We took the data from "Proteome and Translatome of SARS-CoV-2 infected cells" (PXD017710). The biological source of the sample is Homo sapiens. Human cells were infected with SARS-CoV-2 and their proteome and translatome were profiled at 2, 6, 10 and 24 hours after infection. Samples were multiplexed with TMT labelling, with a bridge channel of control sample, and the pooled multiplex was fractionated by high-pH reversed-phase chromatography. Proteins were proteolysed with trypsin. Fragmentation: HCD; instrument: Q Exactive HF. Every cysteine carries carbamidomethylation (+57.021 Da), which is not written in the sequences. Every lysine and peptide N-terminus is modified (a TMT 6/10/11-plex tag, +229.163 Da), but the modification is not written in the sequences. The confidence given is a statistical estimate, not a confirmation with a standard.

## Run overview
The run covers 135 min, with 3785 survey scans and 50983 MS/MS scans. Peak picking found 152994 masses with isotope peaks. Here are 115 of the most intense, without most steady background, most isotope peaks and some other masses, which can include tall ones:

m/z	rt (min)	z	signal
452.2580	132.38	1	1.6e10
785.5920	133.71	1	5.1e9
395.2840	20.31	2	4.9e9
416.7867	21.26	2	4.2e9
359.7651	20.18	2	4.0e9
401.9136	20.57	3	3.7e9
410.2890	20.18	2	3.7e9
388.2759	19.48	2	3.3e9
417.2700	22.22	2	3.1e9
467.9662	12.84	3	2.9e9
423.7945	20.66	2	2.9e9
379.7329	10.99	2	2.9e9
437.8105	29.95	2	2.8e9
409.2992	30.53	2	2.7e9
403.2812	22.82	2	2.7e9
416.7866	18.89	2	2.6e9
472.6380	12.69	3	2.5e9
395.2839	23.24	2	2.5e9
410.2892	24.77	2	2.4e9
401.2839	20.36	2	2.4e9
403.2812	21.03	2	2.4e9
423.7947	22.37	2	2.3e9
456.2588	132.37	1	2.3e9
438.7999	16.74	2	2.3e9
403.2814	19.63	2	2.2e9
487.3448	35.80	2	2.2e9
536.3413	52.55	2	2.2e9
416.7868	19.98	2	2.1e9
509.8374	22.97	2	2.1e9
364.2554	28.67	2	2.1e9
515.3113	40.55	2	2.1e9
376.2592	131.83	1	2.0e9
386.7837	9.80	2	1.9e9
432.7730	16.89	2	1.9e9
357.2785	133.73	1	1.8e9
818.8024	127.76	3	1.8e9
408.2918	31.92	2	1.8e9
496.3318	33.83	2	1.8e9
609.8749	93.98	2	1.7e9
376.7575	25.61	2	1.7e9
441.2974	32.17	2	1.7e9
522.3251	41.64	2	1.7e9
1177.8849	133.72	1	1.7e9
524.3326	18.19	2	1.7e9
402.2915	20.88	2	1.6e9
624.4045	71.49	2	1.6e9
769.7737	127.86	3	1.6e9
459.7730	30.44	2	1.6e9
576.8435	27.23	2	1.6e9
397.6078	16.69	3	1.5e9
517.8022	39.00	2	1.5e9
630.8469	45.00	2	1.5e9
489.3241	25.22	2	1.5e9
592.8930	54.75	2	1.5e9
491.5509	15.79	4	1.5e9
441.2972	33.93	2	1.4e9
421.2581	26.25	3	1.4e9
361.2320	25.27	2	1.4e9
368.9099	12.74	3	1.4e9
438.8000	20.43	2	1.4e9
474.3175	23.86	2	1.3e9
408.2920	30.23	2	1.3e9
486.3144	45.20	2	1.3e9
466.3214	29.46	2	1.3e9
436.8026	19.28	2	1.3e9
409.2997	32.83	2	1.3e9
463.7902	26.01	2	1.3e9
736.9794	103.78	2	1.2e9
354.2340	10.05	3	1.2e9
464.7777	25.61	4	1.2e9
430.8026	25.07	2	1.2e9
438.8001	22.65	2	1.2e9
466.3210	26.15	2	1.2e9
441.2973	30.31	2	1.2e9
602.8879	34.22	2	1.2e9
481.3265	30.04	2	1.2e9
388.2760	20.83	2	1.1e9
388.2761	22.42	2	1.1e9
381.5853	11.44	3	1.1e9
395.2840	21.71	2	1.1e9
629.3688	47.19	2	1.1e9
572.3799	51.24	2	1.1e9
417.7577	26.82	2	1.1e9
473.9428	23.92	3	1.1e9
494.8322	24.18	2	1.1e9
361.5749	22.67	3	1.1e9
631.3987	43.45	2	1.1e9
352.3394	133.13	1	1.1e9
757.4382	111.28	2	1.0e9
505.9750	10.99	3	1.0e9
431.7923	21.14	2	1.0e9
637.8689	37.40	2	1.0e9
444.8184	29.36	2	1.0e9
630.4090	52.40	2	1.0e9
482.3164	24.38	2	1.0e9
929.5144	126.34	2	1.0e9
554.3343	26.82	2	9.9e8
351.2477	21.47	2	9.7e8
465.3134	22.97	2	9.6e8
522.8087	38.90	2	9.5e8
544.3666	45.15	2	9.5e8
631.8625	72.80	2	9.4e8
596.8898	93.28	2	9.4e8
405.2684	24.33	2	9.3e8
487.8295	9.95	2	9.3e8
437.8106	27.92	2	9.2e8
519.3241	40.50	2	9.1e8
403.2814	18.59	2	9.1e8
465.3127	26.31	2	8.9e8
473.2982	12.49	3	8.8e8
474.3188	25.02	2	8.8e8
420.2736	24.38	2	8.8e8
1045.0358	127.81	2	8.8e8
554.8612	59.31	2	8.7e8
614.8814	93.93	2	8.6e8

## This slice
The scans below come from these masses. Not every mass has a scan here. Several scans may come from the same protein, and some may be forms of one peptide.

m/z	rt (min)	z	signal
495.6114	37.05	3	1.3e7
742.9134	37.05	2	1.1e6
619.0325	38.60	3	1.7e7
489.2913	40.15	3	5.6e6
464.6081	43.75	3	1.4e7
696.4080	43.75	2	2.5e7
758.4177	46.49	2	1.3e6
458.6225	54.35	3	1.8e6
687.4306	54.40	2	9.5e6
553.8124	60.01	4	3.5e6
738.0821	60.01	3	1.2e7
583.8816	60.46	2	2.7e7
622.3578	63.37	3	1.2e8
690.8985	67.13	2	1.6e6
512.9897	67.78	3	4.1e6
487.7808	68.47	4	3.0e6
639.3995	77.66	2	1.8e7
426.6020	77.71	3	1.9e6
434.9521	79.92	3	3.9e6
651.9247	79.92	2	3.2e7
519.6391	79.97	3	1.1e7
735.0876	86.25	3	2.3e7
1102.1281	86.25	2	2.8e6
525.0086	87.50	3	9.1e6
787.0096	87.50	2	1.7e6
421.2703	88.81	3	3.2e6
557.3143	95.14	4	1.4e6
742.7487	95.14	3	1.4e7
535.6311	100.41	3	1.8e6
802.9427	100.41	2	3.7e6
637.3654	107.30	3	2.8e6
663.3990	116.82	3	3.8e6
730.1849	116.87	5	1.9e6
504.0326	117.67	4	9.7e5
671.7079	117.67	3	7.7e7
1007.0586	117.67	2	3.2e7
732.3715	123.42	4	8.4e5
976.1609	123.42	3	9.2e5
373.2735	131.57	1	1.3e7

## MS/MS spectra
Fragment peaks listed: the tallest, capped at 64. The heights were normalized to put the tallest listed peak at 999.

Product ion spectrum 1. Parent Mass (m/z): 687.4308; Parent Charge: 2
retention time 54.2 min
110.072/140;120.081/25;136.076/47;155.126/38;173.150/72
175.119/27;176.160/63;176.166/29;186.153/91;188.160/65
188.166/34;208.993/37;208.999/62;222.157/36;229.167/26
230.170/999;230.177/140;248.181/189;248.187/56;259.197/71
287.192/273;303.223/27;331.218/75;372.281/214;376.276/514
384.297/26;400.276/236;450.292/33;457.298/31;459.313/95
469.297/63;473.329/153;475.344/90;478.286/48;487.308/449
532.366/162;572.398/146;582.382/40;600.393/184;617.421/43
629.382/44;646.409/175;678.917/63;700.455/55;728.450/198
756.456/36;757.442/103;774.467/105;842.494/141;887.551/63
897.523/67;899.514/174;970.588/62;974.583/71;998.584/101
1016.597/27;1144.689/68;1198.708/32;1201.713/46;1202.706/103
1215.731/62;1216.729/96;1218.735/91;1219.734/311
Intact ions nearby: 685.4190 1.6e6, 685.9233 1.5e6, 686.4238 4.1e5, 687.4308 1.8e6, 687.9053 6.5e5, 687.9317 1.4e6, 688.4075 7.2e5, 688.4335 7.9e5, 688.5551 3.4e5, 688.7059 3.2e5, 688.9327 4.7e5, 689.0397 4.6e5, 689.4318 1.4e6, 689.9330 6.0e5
Annotation:
376.276  y1
475.344  y2
532.366  y3
646.409  y4
774.467  y5
887.551  y6
974.583  y7
287.192  b1
400.276  b2
487.308  b3
600.393  b4
728.450  b5
842.494  b6
899.514  b7
998.584  b8
629.382  y4-NH3
757.442  y5-NH3
469.297  b3-H2O
582.382  b4-H2O
259.197  a1
372.281  a2
459.313  a3
572.398  a4
700.455  a5
970.588  a8
678.917  parent-NH3²⁺
230.170  whole tag
ID: GLSIQNGVK (confidence 99%)
Source protein: Disabled homolog 2 (DAB2, P98082)

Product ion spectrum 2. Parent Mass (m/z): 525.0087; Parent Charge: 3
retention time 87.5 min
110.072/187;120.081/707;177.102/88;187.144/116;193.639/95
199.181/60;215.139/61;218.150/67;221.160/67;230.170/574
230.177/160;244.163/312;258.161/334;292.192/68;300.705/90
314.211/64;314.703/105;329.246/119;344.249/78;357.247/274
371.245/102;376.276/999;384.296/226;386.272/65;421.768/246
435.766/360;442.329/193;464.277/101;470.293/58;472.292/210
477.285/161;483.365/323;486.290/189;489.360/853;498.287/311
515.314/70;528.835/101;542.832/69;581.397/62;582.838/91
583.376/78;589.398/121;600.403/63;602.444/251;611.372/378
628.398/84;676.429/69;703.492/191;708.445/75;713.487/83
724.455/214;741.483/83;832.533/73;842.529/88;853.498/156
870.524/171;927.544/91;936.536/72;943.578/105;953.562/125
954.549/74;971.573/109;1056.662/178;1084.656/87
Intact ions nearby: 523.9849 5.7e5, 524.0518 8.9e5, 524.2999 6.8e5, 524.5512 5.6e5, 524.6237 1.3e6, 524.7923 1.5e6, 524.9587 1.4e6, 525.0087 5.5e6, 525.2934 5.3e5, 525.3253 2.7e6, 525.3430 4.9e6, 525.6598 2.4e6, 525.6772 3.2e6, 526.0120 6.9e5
Annotation:
376.276  y1
489.360  y2
602.444  y3
703.492  y4
832.533  y5
386.272  b1
193.639  b1²⁺
515.314  b2
258.161  b2²⁺
628.398  b3
314.703  b3²⁺
741.483  b4
371.245  b4²⁺
870.524  b5
435.766  b5²⁺
971.573  b6
486.290  b6²⁺
1084.656  b7
542.832  b7²⁺
498.287  b2-NH3
611.372  b3-NH3
724.455  b4-NH3
853.498  b5-NH3
953.562  b6-H2O
954.549  b6-NH3
477.285  b6-H2O²⁺
600.403  a3
713.487  a4
842.529  a5
943.578  a6
1056.662  a7
187.144  internal-TL-CO
215.139  internal-TL
230.170  whole tag
ID: REILETLIK (confidence 99%)
Source protein: Glutamine--fructose-6-phosphate aminotransferase [isomerizing] 1 (GFPT1, Q06210)

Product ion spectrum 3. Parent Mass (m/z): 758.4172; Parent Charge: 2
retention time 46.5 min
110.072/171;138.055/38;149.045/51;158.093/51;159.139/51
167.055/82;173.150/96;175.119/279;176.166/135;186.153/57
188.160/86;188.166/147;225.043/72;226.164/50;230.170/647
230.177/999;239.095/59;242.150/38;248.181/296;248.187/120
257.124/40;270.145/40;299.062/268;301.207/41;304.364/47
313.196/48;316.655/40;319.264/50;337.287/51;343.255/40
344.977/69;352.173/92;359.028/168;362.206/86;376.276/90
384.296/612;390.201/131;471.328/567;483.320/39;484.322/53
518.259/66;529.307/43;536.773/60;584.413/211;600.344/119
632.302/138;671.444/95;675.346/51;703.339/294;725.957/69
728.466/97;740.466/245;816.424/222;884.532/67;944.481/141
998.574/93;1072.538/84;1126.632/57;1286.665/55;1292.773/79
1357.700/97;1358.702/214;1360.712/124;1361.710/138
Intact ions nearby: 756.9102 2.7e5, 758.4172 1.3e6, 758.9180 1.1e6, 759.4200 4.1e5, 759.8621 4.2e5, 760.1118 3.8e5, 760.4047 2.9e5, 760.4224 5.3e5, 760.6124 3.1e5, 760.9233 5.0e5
Annotation:
175.119  y1
884.532  y8
998.574  y9
1126.632  y10
390.201  b1
518.259  b2
632.302  b3
703.339  b4
816.424  b5
944.481  b6
1072.538  b7
158.093  y1-NH3
362.206  a1
675.346  a4
230.170  whole tag
ID: CQNALQQVVAR (confidence 99%)
Source protein: Glutamine--fructose-6-phosphate aminotransferase [isomerizing] 1 (GFPT1, Q06210)

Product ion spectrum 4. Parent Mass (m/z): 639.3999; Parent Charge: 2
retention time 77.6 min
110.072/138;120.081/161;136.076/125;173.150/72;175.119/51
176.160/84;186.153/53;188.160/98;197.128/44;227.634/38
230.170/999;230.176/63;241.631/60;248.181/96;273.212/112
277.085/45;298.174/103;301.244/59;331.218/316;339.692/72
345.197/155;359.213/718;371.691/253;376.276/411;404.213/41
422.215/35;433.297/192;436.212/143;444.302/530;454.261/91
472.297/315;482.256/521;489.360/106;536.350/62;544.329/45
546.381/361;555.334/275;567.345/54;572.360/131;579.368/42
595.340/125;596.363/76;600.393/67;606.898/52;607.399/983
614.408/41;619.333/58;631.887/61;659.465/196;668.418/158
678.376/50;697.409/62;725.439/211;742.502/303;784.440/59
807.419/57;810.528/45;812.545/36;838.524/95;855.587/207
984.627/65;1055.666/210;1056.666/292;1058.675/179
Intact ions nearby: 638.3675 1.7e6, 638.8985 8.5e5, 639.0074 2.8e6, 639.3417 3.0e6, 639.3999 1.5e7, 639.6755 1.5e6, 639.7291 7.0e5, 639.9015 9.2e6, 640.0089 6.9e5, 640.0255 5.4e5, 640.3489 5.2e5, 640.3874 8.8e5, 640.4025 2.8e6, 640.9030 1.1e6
Annotation:
376.276  y1
489.360  y2
546.381  y3
659.465  y4
359.213  b1
472.297  b2
619.333  b3
742.502  y5-CH4SO
855.587  y6-CH4SO
555.334  b3-CH4SO
668.418  b4-CH4SO
725.439  b5-CH4SO
838.524  b6-CH4SO
331.218  a1
444.302  a2
607.399  parent-CH4SO²⁺
230.170  whole tag
ID: EIM[Oxidation]LGLK (confidence 99%)
Source protein: Glutamine--fructose-6-phosphate aminotransferase [isomerizing] 1 (GFPT1, Q06210)

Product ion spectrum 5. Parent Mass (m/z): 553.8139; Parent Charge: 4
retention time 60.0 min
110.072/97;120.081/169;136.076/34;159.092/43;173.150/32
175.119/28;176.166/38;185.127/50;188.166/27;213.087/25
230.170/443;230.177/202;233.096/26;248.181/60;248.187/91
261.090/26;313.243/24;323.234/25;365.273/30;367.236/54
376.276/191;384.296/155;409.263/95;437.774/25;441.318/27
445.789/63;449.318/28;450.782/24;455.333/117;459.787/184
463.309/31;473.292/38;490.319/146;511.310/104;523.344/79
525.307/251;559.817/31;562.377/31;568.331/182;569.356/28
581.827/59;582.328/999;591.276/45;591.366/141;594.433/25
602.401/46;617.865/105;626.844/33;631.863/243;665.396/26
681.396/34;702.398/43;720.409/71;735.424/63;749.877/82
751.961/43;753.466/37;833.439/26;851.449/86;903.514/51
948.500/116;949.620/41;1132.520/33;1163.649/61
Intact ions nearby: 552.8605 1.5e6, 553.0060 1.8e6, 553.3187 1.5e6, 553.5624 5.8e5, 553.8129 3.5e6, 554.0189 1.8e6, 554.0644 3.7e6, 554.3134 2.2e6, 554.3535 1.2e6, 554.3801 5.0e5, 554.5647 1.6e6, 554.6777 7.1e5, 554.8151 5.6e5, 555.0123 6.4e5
Annotation:
376.276  y1
490.319  y2
591.366  y3
720.409  y4
851.449  y5
409.263  b3²⁺
459.787  b4²⁺
525.307  b5²⁺
1163.649  b6
582.328  b6²⁺
631.863  b7²⁺
681.396  b8²⁺
473.292  y2-NH3
702.398  y4-H2O
833.439  y5-H2O
450.782  b4-H2O²⁺
233.096  internal-TM
261.090  internal-ME
230.170  whole tag
ID: KTETMNVVMETNK (confidence 99%)
Source protein: Nucleoprotein TPR (TPR, P12270)

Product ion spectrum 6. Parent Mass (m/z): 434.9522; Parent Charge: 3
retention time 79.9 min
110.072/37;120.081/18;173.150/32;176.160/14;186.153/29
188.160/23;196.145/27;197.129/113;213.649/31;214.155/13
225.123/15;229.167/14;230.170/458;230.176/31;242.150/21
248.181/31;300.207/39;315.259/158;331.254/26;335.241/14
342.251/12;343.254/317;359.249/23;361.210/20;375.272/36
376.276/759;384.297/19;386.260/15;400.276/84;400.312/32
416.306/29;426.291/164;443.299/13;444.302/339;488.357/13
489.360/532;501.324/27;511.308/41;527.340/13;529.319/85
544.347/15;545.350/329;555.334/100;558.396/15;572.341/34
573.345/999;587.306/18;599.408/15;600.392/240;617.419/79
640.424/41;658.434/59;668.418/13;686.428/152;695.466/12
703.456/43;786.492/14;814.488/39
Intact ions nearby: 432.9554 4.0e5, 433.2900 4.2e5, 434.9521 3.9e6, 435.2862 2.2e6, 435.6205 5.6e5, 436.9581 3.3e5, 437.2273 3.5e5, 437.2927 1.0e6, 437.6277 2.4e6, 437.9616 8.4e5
Annotation:
376.276  y1
489.360  y2
617.419  y3
343.254  b1
444.302  b2
573.345  b3
686.428  b4
814.488  b5
359.249  y1-NH3
599.408  y3-H2O
600.392  y3-NH3
426.291  b2-H2O
555.334  b3-H2O
668.418  b4-H2O
315.259  a1
416.306  a2
545.350  a3
658.434  a4
786.492  a5
214.155  internal-LQ-CO
242.150  internal-LQ
230.170  whole tag
ID: ITELQLK (confidence 99%)
Source protein: Nucleoprotein TPR (TPR, P12270)

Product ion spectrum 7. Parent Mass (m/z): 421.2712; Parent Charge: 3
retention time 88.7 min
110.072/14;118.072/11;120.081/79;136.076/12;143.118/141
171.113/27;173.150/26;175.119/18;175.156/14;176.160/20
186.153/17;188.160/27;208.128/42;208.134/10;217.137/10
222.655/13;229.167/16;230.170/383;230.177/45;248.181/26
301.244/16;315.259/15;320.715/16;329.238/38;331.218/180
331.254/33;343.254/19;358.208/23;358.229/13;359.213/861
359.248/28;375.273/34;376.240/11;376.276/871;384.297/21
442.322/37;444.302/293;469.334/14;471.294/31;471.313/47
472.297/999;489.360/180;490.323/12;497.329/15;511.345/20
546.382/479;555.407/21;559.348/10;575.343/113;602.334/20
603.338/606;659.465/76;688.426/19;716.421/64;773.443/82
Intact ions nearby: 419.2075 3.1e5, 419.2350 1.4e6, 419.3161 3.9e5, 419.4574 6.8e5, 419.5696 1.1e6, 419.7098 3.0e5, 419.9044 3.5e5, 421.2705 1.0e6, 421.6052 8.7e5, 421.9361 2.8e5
Against scan 4, this peptide measures about 15.99 Da lighter. Shared peaks include scan 4's b1, b2, y1, y2, y3 and y4. Moved by the same mass: that scan's b3 to 603.338.
Annotation:
376.276  y1
489.360  y2
546.382  y3
659.465  y4
359.213  b1
472.297  b2
603.338  b3
716.421  b4
773.443  b5
359.248  y1-NH3
331.218  a1
444.302  a2
575.343  a3
688.426  a4
143.118  internal-LG-CO
171.113  internal-LG
230.170  whole tag
ID: EIMLGLK (confidence 99%)
Source protein: Glutamine--fructose-6-phosphate aminotransferase [isomerizing] 1 (GFPT1, Q06210)

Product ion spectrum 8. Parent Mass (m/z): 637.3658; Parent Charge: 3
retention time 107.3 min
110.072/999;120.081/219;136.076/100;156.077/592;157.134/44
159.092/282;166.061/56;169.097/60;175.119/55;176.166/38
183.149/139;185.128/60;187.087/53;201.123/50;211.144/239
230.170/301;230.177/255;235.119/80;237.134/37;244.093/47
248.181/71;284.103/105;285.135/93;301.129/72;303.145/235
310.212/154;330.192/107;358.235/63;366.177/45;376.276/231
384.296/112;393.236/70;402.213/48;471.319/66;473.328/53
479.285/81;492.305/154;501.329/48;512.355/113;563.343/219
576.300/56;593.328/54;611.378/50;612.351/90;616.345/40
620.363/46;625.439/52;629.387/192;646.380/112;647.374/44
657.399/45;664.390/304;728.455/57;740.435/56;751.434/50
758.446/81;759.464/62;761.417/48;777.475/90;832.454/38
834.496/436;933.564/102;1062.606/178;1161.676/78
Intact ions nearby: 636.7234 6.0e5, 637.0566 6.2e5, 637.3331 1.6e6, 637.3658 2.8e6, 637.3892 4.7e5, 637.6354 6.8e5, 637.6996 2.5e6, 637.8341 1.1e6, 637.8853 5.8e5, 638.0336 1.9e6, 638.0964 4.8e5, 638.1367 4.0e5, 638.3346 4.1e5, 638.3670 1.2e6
Annotation:
156.077  y1
303.145  y2
402.213  y3
612.351  y5
393.236  b1
492.305  b2
563.343  b3
664.390  b4
777.475  b5
834.496  b6
933.564  b7
1062.606  b8
1161.676  b9
285.135  y2-H2O
646.380  b4-H2O
759.464  b5-H2O
183.149  internal-PL-CO
211.144  internal-PL
235.119  internal-HP
237.134  internal-VH
310.212  internal-PLV
366.177  internal-EVH
110.072  imm(H)
120.081  imm(F)
136.076  imm(Y)
230.170  whole tag
ID: YVATLGVEVHPLVFH (confidence 99%)
Source protein: GTP-binding nuclear protein Ran (RAN, P62826)

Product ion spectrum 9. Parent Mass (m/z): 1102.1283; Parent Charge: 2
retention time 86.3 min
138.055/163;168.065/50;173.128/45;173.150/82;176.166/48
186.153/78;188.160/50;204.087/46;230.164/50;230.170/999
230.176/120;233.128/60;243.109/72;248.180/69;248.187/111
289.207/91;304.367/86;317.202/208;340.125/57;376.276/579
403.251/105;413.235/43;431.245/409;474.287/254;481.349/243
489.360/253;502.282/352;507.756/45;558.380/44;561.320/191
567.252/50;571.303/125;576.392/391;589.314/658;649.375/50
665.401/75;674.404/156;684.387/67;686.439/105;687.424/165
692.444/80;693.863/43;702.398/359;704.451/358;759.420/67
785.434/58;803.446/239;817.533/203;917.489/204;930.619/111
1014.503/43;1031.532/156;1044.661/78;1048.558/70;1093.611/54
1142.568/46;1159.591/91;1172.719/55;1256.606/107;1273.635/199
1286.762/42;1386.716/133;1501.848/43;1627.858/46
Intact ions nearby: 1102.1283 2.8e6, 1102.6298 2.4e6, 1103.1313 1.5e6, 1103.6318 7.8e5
Annotation:
376.276  y1
489.360  y2
576.392  y3
704.451  y4
817.533  y5
930.619  y6
1044.661  y7
1172.719  y8
1286.762  y9
1501.848  y11
317.202  b1
431.245  b2
502.282  b3
589.314  b4
702.398  b5
803.446  b6
917.489  b7
1031.532  b8
1159.591  b9
1273.635  b10
1386.716  b11
1627.858  b13
558.380  y3-H2O
686.439  y4-H2O
687.424  y4-NH3
413.235  b2-H2O
571.303  b4-H2O
684.387  b5-H2O
785.434  b6-H2O
1014.503  b8-NH3
1142.568  b9-NH3
1256.606  b10-NH3
289.207  a1
403.251  a2
474.287  a3
561.320  a4
674.404  a5
1093.611  parent-NH3²⁺
243.109  internal-NQ
230.170  whole tag
ID: SNASLTNNQNLIQSLK (confidence 99%)
Source protein: Nucleoprotein TPR (TPR, P12270)

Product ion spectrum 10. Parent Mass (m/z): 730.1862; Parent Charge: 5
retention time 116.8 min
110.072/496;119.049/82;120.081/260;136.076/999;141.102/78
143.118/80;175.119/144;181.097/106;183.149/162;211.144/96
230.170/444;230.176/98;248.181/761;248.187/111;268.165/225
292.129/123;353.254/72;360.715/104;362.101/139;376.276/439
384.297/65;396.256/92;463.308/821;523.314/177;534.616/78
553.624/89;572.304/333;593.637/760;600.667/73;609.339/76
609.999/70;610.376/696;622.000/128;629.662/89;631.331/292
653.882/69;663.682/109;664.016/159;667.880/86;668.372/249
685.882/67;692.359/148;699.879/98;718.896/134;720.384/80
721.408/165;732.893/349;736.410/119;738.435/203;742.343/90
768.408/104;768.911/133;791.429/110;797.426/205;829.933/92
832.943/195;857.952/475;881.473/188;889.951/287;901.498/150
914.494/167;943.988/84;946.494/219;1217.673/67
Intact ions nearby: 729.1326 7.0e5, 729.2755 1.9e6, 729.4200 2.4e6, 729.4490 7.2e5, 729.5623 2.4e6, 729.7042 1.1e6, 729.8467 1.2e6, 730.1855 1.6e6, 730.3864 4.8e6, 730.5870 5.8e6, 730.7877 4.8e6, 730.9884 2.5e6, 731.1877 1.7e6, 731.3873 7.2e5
Annotation:
376.276  y1
463.308  y2
610.376  y3
738.435  y4
901.498  y5
829.933  y12²⁺
699.879  b11²⁺
768.408  b12²⁺
889.951  b14²⁺
593.637  b14³⁺
946.494  b15²⁺
631.331  b15³⁺
663.682  b16³⁺
720.384  b18³⁺
721.408  y4-NH3
360.715  y4-H2O²⁺
183.149  internal-LP-CO
211.144  internal-LP
268.165  internal-PLG
292.129  internal-YQ
362.101  internal-MDD
110.072  imm(H)
120.081  imm(F)
136.076  imm(Y)
230.170  whole tag
664.016  b16³⁺ M+1
768.911  b12²⁺ M+1
ID: M[Oxidation]HAAYIRPGGVHQDLPLGLMDDIYQFSK (confidence 90%)
Source protein: NADH dehydrogenase [ubiquinone] iron-sulfur protein 2, mitochondrial (NDUFS2, O75306)

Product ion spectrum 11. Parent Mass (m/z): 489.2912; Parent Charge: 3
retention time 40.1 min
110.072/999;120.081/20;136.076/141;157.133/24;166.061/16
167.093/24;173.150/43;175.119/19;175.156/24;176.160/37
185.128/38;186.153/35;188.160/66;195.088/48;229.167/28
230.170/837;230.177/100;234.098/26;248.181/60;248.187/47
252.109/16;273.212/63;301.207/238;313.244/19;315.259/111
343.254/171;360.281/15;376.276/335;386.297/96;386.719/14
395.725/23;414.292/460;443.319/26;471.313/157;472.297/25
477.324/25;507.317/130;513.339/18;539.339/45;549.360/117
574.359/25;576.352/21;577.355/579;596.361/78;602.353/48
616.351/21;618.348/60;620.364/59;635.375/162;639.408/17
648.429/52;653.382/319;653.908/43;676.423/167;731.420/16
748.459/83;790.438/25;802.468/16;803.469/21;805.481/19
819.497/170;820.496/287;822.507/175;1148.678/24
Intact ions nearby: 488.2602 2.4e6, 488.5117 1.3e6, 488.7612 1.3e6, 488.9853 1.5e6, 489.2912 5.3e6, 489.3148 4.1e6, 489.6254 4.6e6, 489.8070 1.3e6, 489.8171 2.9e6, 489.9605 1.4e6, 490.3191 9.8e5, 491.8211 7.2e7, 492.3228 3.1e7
Annotation:
376.276  y1
539.339  y2
596.361  y3
653.382  y4
790.438  y5
395.725  y5²⁺
301.207  b1
414.292  b2
577.355  b3
676.423  b4
635.375  y4-H2O
273.212  a1
386.297  a2
549.360  a3
648.429  a4
167.093  internal-HG-CO
195.088  internal-HG
252.109  internal-HGG
110.072  imm(H)
136.076  imm(Y)
230.170  whole tag
ID: ALYVHGGYK (confidence 99%)
Source protein: Attractin (ATRN, O75882)

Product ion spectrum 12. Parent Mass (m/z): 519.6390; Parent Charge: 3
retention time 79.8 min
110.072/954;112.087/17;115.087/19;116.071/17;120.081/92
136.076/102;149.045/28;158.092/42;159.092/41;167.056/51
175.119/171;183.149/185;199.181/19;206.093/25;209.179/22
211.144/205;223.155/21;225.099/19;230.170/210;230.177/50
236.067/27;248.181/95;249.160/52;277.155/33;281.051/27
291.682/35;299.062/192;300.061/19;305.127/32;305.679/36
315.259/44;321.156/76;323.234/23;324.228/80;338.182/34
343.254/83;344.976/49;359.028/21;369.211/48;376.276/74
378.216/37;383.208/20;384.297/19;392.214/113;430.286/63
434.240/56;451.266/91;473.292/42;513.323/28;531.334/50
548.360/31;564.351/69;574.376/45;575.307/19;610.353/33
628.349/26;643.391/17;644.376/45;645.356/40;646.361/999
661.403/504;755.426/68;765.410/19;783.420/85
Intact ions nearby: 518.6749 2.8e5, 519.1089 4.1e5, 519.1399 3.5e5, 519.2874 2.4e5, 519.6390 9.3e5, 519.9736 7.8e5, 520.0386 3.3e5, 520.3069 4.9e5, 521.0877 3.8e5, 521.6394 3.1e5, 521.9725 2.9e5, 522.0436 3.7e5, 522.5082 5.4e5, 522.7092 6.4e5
Annotation:
175.119  y1
338.182  y2
451.266  y3
564.351  y4
661.403  y5
343.254  b1
430.286  b2
531.334  b3
646.361  b4
783.420  b5
392.214  b5²⁺
158.092  y1-NH3
321.156  y2-NH3
434.240  y3-NH3
644.376  y5-NH3
513.323  b3-H2O
628.349  b4-H2O
765.410  b5-H2O
383.208  b5-H2O²⁺
315.259  a1
755.426  a5
183.149  internal-IP-CO
211.144  internal-IP
249.160  internal-LY-CO
277.155  internal-LY
324.228  internal-IPI
110.072  imm(H)
112.087  imm(R-NH3)
136.076  imm(Y)
230.170  whole tag
ID: LSTDHIPILYR (confidence 99%)
Source protein: Glutamine--fructose-6-phosphate aminotransferase [isomerizing] 1 (GFPT1, Q06210)

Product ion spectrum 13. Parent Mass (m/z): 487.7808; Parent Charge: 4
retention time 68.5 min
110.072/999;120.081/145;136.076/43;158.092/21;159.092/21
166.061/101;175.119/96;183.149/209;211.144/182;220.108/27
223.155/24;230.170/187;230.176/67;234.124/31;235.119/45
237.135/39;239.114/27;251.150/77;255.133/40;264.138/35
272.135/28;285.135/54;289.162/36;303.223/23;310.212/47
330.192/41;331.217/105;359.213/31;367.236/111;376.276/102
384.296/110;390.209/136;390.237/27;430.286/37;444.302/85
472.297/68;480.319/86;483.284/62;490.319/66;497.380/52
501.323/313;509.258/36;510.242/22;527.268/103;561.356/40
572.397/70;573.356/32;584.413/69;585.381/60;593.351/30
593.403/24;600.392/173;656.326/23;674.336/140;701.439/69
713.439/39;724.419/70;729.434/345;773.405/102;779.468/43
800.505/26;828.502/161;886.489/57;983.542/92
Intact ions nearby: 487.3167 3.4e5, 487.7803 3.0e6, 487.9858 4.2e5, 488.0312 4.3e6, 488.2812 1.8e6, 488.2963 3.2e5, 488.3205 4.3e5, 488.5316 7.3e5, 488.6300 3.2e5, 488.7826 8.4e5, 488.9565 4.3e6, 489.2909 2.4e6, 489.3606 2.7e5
Annotation:
175.119  y1
289.162  y2
390.209  y3
527.268  y4
264.138  y4²⁺
674.336  y5
773.405  y6
886.489  y7
983.542  y8
331.217  b1
444.302  b2
501.323  b3
600.392  b4
729.434  b5
828.502  b6
483.284  b7²⁺
158.092  y1-NH3
272.135  y2-NH3
509.258  y4-H2O
510.242  y4-NH3
255.133  y4-H2O²⁺
656.326  y5-H2O
303.223  a1
572.397  a4
701.439  a5
800.505  a6
183.149  internal-PL-CO
211.144  internal-PL
235.119  internal-HP
237.135  internal-VH
239.114  internal-HT
285.135  internal-FH
310.212  internal-PLV
110.072  imm(H)
120.081  imm(F)
230.170  whole tag
ID: TLGVEVHPLVFHTNR (confidence 99%)
Source protein: GTP-binding nuclear protein Ran (RAN, P62826)

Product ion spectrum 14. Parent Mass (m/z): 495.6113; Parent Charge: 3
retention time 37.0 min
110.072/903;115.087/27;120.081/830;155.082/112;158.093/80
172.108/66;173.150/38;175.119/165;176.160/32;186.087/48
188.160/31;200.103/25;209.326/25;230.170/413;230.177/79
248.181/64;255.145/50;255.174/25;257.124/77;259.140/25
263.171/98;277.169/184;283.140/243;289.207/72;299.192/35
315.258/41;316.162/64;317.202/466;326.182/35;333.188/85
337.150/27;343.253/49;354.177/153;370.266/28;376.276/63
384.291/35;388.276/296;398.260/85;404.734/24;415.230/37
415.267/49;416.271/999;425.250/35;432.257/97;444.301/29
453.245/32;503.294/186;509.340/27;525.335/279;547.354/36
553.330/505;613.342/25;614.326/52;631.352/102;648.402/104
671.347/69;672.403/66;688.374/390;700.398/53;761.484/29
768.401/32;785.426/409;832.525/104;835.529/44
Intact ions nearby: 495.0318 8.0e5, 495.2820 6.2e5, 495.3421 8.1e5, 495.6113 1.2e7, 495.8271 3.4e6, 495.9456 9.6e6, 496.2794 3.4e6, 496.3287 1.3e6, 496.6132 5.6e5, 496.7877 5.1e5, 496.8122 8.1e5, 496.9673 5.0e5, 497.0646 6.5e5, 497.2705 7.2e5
Annotation:
175.119  y1
333.188  y3
432.257  y4
503.294  y5
631.352  y6
688.374  y7
785.426  y8
317.202  b1
416.271  b2
553.330  b3
277.169  b3²⁺
700.398  b4
158.093  y1-NH3
259.140  y2-NH3
316.162  y3-NH3
415.230  y4-NH3
613.342  y6-H2O
614.326  y6-NH3
671.347  y7-NH3
768.401  y8-NH3
398.260  b2-H2O
289.207  a1
388.276  a2
525.335  a3
672.403  a4
155.082  internal-PG
172.108  internal-QA-CO
186.087  internal-GQ
200.103  internal-QA
257.124  internal-GQA
283.140  internal-PGQ
354.177  internal-PGQA
453.245  internal-PGQAV
110.072  imm(H)
120.081  imm(F)
230.170  whole tag
ID: SVHFPGQAVGTR (confidence 99%)
Source protein: Glutamine--fructose-6-phosphate aminotransferase [isomerizing] 1 (GFPT1, Q06210)

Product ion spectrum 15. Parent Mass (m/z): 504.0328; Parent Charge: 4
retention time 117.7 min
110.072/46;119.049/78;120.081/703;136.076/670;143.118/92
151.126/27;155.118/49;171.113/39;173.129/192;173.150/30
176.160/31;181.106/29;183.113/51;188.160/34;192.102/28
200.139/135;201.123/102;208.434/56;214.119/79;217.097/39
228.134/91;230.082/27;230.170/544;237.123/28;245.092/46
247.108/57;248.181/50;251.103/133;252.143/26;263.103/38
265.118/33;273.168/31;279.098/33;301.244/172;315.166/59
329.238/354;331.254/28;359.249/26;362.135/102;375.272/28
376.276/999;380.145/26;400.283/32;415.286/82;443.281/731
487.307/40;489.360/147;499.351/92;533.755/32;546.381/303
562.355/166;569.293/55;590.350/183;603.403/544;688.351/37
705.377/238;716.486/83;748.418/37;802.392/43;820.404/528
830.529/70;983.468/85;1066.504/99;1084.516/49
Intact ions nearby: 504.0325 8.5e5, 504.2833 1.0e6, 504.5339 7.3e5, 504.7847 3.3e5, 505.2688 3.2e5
Annotation:
376.276  y1
489.360  y2
546.381  y3
603.403  y4
716.486  y5
830.529  y6
329.238  b1
443.281  b2
590.350  b3
705.377  b4
820.404  b5
983.468  b6
1084.516  b7
359.249  y1-NH3
688.351  b4-NH3
802.392  b5-H2O
1066.504  b7-H2O
301.244  a1
415.286  a2
562.355  a3
143.118  internal-LG-CO
171.113  internal-LG
173.129  internal-TV-CO
183.113  internal-TV-H2O
200.139  internal-NL-CO
201.123  internal-TV
214.119  internal-VN
228.134  internal-NL
237.123  internal-YT-CO
247.108  internal-YT-H2O
251.103  internal-DY-CO
263.103  internal-FD
265.118  internal-YT
279.098  internal-DY
315.166  internal-TVN
362.135  internal-DYT-H2O
380.145  internal-DYT
120.081  imm(F)
136.076  imm(Y)
230.170  whole tag
ID: VNFDDYTVNLGGLK (confidence 99%)
Source protein: Glutamine--fructose-6-phosphate aminotransferase [isomerizing] 1 (GFPT1, Q06210)

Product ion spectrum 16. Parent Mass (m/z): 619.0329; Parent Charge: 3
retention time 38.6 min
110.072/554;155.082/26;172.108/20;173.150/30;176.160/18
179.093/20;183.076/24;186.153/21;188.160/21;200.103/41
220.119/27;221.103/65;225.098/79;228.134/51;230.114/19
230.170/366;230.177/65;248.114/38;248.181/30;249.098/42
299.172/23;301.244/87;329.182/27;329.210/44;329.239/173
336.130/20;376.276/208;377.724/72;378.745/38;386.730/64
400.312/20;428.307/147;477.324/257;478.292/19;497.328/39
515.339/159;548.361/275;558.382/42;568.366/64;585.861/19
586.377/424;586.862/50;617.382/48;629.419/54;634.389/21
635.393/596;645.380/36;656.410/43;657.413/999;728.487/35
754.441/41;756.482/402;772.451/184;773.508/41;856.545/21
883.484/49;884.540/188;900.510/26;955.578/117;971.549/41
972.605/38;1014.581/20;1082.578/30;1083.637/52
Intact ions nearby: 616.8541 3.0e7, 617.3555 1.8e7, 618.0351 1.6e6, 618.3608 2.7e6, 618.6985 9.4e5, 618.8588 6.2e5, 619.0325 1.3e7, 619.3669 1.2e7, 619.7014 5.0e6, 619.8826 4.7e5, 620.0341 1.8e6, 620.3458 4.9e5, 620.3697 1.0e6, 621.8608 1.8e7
Annotation:
376.276  y1
477.324  y2
548.361  y3
635.393  y4
772.451  y5
386.730  y5²⁺
900.510  y6
971.549  y7
329.239  b1
428.307  b2
515.339  b3
586.377  b4
657.413  b5
756.482  b6
884.540  b7
955.578  b8
1083.637  b9
617.382  y4-H2O
754.441  y5-H2O
377.724  y5-H2O²⁺
883.484  y6-NH3
1082.578  y8-NH3
497.328  b3-H2O
568.366  b4-H2O
301.244  a1
400.312  a2
558.382  a4
629.419  a5
728.487  a6
856.545  a7
172.108  internal-QA-CO
200.103  internal-QA
225.098  internal-HS
228.134  internal-VQ
230.114  internal-SAA
299.172  internal-AVQ
329.182  internal-VSAA
110.072  imm(H)
230.170  whole tag
ID: VVSAAVQAQHSATK (confidence 99%)
Source protein: Rab3 GTPase-activating protein non-catalytic subunit (RAB3GAP2, Q9H2M9)

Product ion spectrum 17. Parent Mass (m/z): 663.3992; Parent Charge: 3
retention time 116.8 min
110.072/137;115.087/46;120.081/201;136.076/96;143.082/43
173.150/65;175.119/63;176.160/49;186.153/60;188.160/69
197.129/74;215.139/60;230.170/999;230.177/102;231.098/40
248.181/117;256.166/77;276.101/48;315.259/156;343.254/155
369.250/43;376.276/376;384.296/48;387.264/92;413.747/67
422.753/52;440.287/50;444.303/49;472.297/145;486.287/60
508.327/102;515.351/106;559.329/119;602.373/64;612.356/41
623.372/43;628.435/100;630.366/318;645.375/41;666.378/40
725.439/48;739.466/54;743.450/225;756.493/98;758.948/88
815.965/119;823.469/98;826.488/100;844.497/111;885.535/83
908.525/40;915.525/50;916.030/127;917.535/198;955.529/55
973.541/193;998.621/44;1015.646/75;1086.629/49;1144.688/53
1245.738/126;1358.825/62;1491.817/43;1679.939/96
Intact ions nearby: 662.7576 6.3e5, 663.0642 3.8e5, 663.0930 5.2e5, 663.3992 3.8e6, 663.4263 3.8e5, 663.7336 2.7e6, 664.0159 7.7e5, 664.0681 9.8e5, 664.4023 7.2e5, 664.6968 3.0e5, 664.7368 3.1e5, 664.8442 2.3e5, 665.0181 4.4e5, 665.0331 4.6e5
Annotation:
376.276  y1
387.264  y4²⁺
1015.646  y6
508.327  y6²⁺
1144.688  y7
1245.738  y8
623.372  y8²⁺
1358.825  y9
758.948  y11²⁺
823.469  y12²⁺
343.254  b1
472.297  b2
559.329  b3
630.366  b4
743.450  b5
844.497  b6
973.541  b7
1086.629  b8
515.351  y2-NH3
628.435  y3-NH3
756.493  y4-NH3
885.535  y5-NH3
998.621  y6-NH3
612.356  b4-H2O
725.439  b5-H2O
826.488  b6-H2O
955.529  b7-H2O
315.259  a1
444.303  a2
602.373  a4
197.129  internal-LT-H2O
215.139  internal-LT
231.098  internal-TE
230.170  whole tag
ID: LESALTELEQLRK (confidence 99%)
Source protein: Nucleoprotein TPR (TPR, P12270)

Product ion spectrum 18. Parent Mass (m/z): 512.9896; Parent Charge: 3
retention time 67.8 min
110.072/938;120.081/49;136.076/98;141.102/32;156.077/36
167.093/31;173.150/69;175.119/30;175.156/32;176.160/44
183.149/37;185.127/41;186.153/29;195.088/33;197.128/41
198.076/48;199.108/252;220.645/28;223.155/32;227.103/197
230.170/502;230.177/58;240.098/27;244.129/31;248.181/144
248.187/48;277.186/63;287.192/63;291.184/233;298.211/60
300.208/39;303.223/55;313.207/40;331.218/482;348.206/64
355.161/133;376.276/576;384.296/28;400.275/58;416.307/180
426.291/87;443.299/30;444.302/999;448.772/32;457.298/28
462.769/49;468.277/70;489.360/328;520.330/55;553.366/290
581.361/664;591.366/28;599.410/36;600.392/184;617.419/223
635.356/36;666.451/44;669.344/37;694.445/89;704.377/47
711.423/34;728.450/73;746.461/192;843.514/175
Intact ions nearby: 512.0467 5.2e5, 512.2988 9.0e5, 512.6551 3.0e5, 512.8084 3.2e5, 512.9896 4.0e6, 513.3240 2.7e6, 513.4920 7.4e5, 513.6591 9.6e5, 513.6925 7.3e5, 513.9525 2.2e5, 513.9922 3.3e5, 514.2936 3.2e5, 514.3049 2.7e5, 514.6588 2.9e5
Annotation:
376.276  y1
489.360  y2
617.419  y3
746.461  y4
843.514  y5
331.218  b1
444.302  b2
581.361  b3
291.184  b3²⁺
694.445  b4
599.410  y3-H2O
600.392  y3-NH3
728.450  y4-H2O
426.291  b2-H2O
303.223  a1
416.307  a2
553.366  a3
666.451  a4
199.108  internal-PE-CO
227.103  internal-PE
348.206  internal-HLP
355.161  internal-PEQ
110.072  imm(H)
230.170  whole tag
ID: TIHLPEQLK (confidence 99%)
Source protein: Testis-expressed protein 10 (TEX10, Q9NXF1)

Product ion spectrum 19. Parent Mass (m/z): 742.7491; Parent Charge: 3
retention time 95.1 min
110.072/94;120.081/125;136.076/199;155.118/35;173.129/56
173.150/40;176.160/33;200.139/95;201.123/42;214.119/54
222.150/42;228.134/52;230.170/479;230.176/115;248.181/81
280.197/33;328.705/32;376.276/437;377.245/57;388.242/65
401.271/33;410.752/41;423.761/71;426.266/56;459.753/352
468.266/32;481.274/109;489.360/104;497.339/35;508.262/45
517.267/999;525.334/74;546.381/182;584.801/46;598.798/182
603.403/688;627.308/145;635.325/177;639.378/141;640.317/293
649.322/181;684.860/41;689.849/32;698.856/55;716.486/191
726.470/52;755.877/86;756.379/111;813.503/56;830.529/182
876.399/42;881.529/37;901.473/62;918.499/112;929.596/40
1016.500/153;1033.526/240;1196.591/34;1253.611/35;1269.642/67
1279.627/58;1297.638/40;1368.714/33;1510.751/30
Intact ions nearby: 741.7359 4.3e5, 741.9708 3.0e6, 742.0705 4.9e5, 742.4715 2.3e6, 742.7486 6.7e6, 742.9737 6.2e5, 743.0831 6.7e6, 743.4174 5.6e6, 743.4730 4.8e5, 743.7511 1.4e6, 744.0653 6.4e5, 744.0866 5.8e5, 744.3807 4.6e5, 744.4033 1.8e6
Relative to scan 15, the neutral mass is about 213.12 Da heavier. Recurring here: scan 15's y1, y2, y3, y4, y5 and y6. Shifted by that mass: that scan's b4 to 918.499 (b6 here), b5 to 1033.526 (b7 here), b6 to 1196.591 (b8 here), b7 to 1297.638 (b9 here).
Annotation:
376.276  y1
489.360  y2
546.381  y3
603.403  y4
716.486  y5
830.529  y6
929.596  y7
222.150  b2²⁺
328.705  b4²⁺
918.499  b6
459.753  b6²⁺
1033.526  b7
517.267  b7²⁺
1196.591  b8
598.798  b8²⁺
1297.638  b9
649.322  b9²⁺
698.856  b10²⁺
1510.751  b11
755.877  b11²⁺
813.503  y6-NH3
426.266  b2-NH3
525.334  b3-NH3
639.378  b4-NH3
901.473  b6-NH3
1016.500  b7-NH3
508.262  b7-H2O²⁺
1279.627  b9-H2O
640.317  b9-H2O²⁺
689.849  b10-H2O²⁺
1269.642  a9
173.129  internal-TV-CO
200.139  internal-NL-CO
201.123  internal-TV
214.119  internal-VN
228.134  internal-NL
120.081  imm(F)
136.076  imm(Y)
230.170  whole tag
756.379  b11²⁺ M+1
ID: GRVNFDDYTVNLGGLK (confidence 99%)
Source protein: Glutamine--fructose-6-phosphate aminotransferase [isomerizing] 1 (GFPT1, Q06210)

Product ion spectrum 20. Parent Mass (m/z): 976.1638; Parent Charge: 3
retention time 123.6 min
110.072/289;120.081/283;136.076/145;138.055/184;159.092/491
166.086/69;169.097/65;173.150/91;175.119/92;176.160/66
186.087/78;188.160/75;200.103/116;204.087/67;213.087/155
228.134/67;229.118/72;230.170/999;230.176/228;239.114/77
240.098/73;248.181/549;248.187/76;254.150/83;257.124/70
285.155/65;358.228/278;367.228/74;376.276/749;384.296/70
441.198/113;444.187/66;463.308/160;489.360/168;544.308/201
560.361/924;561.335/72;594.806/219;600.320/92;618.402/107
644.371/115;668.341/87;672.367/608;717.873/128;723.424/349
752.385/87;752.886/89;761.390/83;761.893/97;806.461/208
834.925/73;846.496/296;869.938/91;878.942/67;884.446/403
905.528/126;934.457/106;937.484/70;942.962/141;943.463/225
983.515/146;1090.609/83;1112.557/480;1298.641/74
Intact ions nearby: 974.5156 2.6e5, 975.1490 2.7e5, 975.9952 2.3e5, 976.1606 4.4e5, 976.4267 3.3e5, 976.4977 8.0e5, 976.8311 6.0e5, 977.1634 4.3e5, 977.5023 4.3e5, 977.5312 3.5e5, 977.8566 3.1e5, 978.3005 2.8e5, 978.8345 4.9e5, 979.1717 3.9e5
Annotation:
376.276  y1
463.308  y2
560.361  y3
723.424  y4
358.228  b1
544.308  b2
672.367  b3
884.446  b5
983.515  b6
1112.557  b7
1298.641  b8
806.461  y5-CH4SO
905.528  y6-CH4SO
1090.609  y9-CH4SO
644.371  a3
186.087  internal-GGA
200.103  internal-AQ
213.087  internal-PD
228.134  internal-GAV
229.118  internal-VE
257.124  internal-QQ
285.155  internal-GGAV
441.198  internal-PDVE
120.081  imm(F)
136.076  imm(Y)
159.092  imm(W)
230.170  whole tag
ID: QWQPDVEWAQQFGGAVM[Oxidation]YPSK (confidence 99%)
Source protein: NADH dehydrogenase [ubiquinone] iron-sulfur protein 2, mitochondrial (NDUFS2, O75306)

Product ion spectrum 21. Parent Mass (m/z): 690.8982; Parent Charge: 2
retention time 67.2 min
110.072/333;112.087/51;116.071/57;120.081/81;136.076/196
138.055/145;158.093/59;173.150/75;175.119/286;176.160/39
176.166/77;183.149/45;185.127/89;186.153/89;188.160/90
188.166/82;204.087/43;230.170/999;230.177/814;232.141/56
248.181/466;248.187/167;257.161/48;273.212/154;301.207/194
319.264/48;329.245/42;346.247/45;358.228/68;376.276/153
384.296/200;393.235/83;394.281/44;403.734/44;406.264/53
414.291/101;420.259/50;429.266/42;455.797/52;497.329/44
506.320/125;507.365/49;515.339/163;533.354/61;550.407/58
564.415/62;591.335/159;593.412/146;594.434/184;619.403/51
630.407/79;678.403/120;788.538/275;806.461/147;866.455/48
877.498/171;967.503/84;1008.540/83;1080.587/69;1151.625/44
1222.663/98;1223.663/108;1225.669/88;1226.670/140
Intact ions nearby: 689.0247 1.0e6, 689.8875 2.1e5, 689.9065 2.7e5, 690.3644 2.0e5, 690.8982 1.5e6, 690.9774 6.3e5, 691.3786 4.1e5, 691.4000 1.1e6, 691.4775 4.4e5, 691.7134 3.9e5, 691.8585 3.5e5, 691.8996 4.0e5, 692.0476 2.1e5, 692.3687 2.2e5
Annotation:
175.119  y1
866.455  y7
967.503  y8
1080.587  y9
301.207  b1
414.291  b2
515.339  b3
678.403  b4
806.461  b5
877.498  b6
1008.540  b7
158.093  y1-NH3
257.161  y2-NH3
497.329  b3-H2O
273.212  a1
112.087  imm(R-NH3)
136.076  imm(Y)
230.170  whole tag
ID: AITYQAMVVR (confidence 99%)
Source protein: Pseudouridylate synthase PUS7L (PUS7L, Q9H0K6)

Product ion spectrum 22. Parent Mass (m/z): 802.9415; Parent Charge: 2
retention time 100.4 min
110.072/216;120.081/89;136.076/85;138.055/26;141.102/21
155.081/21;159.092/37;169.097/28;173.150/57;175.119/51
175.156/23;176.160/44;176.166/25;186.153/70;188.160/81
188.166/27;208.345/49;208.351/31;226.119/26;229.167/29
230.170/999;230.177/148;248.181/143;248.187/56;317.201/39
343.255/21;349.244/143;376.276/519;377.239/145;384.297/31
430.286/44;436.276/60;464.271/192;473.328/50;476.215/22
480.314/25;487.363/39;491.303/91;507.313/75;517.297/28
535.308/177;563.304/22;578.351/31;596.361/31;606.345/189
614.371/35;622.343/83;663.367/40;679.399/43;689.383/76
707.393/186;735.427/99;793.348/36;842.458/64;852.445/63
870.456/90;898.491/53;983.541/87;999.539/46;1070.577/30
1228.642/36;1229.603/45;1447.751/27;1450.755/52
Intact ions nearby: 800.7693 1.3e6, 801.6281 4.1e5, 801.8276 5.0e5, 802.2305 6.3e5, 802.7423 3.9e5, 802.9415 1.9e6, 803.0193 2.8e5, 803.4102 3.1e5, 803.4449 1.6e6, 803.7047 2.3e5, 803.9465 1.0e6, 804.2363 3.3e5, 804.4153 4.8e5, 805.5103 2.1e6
Annotation:
376.276  y1
491.303  y2
622.343  y3
735.427  y4
898.491  y5
999.539  y6
1070.577  y7
1228.642  y9
377.239  b1
464.271  b2
535.308  b3
606.345  b4
707.393  b5
870.456  b6
983.541  b7
1229.603  b9
517.297  b3-H2O
689.383  b5-H2O
852.445  b6-H2O
349.244  a1
436.276  a2
507.313  a3
578.351  a4
679.399  a5
842.458  a6
120.081  imm(F)
136.076  imm(Y)
230.170  whole tag
ID: FSAATYLMDK (confidence 99%)
Source protein: Rab3 GTPase-activating protein non-catalytic subunit (RAB3GAP2, Q9H2M9)

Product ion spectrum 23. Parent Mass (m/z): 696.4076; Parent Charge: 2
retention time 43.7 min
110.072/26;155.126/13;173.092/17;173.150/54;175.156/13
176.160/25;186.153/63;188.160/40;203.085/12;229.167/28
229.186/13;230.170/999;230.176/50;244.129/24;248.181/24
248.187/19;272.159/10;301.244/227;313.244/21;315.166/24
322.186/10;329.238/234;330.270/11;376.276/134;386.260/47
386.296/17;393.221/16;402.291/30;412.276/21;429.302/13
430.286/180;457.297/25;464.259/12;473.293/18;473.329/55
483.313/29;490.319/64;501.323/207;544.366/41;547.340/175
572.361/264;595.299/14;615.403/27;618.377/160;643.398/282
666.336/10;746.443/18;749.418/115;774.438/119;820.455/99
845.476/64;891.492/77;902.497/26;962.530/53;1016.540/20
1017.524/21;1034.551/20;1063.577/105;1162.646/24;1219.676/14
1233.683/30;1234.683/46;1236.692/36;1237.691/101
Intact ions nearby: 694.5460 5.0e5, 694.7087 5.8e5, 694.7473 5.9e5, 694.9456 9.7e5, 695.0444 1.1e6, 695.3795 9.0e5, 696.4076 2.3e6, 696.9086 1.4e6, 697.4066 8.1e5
Annotation:
376.276  y1
490.319  y2
547.340  y3
618.377  y4
749.418  y5
820.455  y6
891.492  y7
962.530  y8
1063.577  y9
329.238  b1
430.286  b2
501.323  b3
572.361  b4
643.398  b5
774.438  b6
845.476  b7
902.497  b8
1016.540  b9
473.293  y2-NH3
412.276  b2-H2O
483.313  b3-H2O
301.244  a1
402.291  a2
473.329  a3
544.366  a4
615.403  a5
746.443  a6
173.092  internal-TA
203.085  internal-AM
244.129  internal-TAA
315.166  internal-TAAA
230.170  whole tag
ID: VTAAAMAGNK (confidence 99%)
Source protein: Nucleoprotein TPR (TPR, P12270)

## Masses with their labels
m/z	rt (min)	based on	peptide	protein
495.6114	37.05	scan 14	SVHFPGQAVGTR	GFPT1
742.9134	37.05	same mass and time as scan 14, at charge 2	SVHFPGQAVGTR	GFPT1
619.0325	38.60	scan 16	VVSAAVQAQHSATK	RAB3GAP2
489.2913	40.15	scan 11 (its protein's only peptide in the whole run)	ALYVHGGYK	ATRN (rests on one peptide)
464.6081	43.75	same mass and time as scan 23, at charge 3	VTAAAMAGNK	TPR
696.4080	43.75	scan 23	VTAAAMAGNK	TPR
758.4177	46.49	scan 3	CQNALQQVVAR	GFPT1
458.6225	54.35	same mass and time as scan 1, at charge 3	GLSIQNGVK	DAB2
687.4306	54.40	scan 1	GLSIQNGVK	DAB2
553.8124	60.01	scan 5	KTETMNVVMETNK	TPR
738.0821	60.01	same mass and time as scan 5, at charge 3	KTETMNVVMETNK	TPR
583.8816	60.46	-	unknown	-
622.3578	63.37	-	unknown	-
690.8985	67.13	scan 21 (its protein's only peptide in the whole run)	AITYQAMVVR	PUS7L (rests on one peptide)
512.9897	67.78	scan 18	TIHLPEQLK	TEX10
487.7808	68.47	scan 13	TLGVEVHPLVFHTNR	RAN
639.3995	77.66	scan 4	EIM[Oxidation]LGLK	GFPT1
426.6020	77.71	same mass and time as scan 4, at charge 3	EIM[Oxidation]LGLK	GFPT1
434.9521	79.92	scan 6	ITELQLK	TPR
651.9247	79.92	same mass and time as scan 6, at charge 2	ITELQLK	TPR
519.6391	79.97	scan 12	LSTDHIPILYR	GFPT1
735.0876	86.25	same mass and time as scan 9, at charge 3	SNASLTNNQNLIQSLK	TPR
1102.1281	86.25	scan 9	SNASLTNNQNLIQSLK	TPR
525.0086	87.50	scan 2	REILETLIK	GFPT1
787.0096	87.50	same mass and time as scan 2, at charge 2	REILETLIK	GFPT1
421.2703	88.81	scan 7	EIMLGLK	GFPT1
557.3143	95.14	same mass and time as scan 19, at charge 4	GRVNFDDYTVNLGGLK	GFPT1
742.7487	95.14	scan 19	GRVNFDDYTVNLGGLK	GFPT1
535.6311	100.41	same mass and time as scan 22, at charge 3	FSAATYLMDK	RAB3GAP2
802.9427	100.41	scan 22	FSAATYLMDK	RAB3GAP2
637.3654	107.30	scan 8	YVATLGVEVHPLVFH	RAN
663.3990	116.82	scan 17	LESALTELEQLRK	TPR
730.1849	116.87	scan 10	M[Oxidation]HAAYIRPGGVHQDLPLGLMDDIYQFSK	NDUFS2
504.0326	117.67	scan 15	VNFDDYTVNLGGLK	GFPT1
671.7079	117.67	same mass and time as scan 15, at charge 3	VNFDDYTVNLGGLK	GFPT1
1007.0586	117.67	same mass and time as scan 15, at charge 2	VNFDDYTVNLGGLK	GFPT1
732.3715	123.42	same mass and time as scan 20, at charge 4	QWQPDVEWAQQFGGAVM[Oxidation]YPSK	NDUFS2
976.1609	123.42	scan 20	QWQPDVEWAQQFGGAVM[Oxidation]YPSK	NDUFS2
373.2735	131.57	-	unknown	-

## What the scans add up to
- Scans 2, 3, 4, 7, 12, 14, 15 and 19: 7 peptides of Glutamine--fructose-6-phosphate aminotransferase [isomerizing] 1 (GFPT1, Q06210). These scans cover residues 17-25, 191-202, 217-227, 360-375, 523-529 and 620-630 of its 699 residues.
- Scans 5, 6, 9, 17 and 23: 5 peptides of Nucleoprotein TPR (TPR, P12270). These scans cover residues 576-595, 1265-1277, 1385-1400 and 1681-1690 of its 2363 residues.
- Scans 8 and 13: 2 peptides of GTP-binding nuclear protein Ran (RAN, P62826). These scans cover residues 39-56 of its 216 residues.
- Scans 10 and 20: 2 peptides of NADH dehydrogenase [ubiquinone] iron-sulfur protein 2, mitochondrial (NDUFS2, O75306). These scans cover residues 36-56 and 222-249 of its 463 residues.
- Scans 16 and 22: 2 peptides of Rab3 GTPase-activating protein non-catalytic subunit (RAB3GAP2, Q9H2M9). These scans cover residues 1066-1075 and 1220-1233 of its 1393 residues.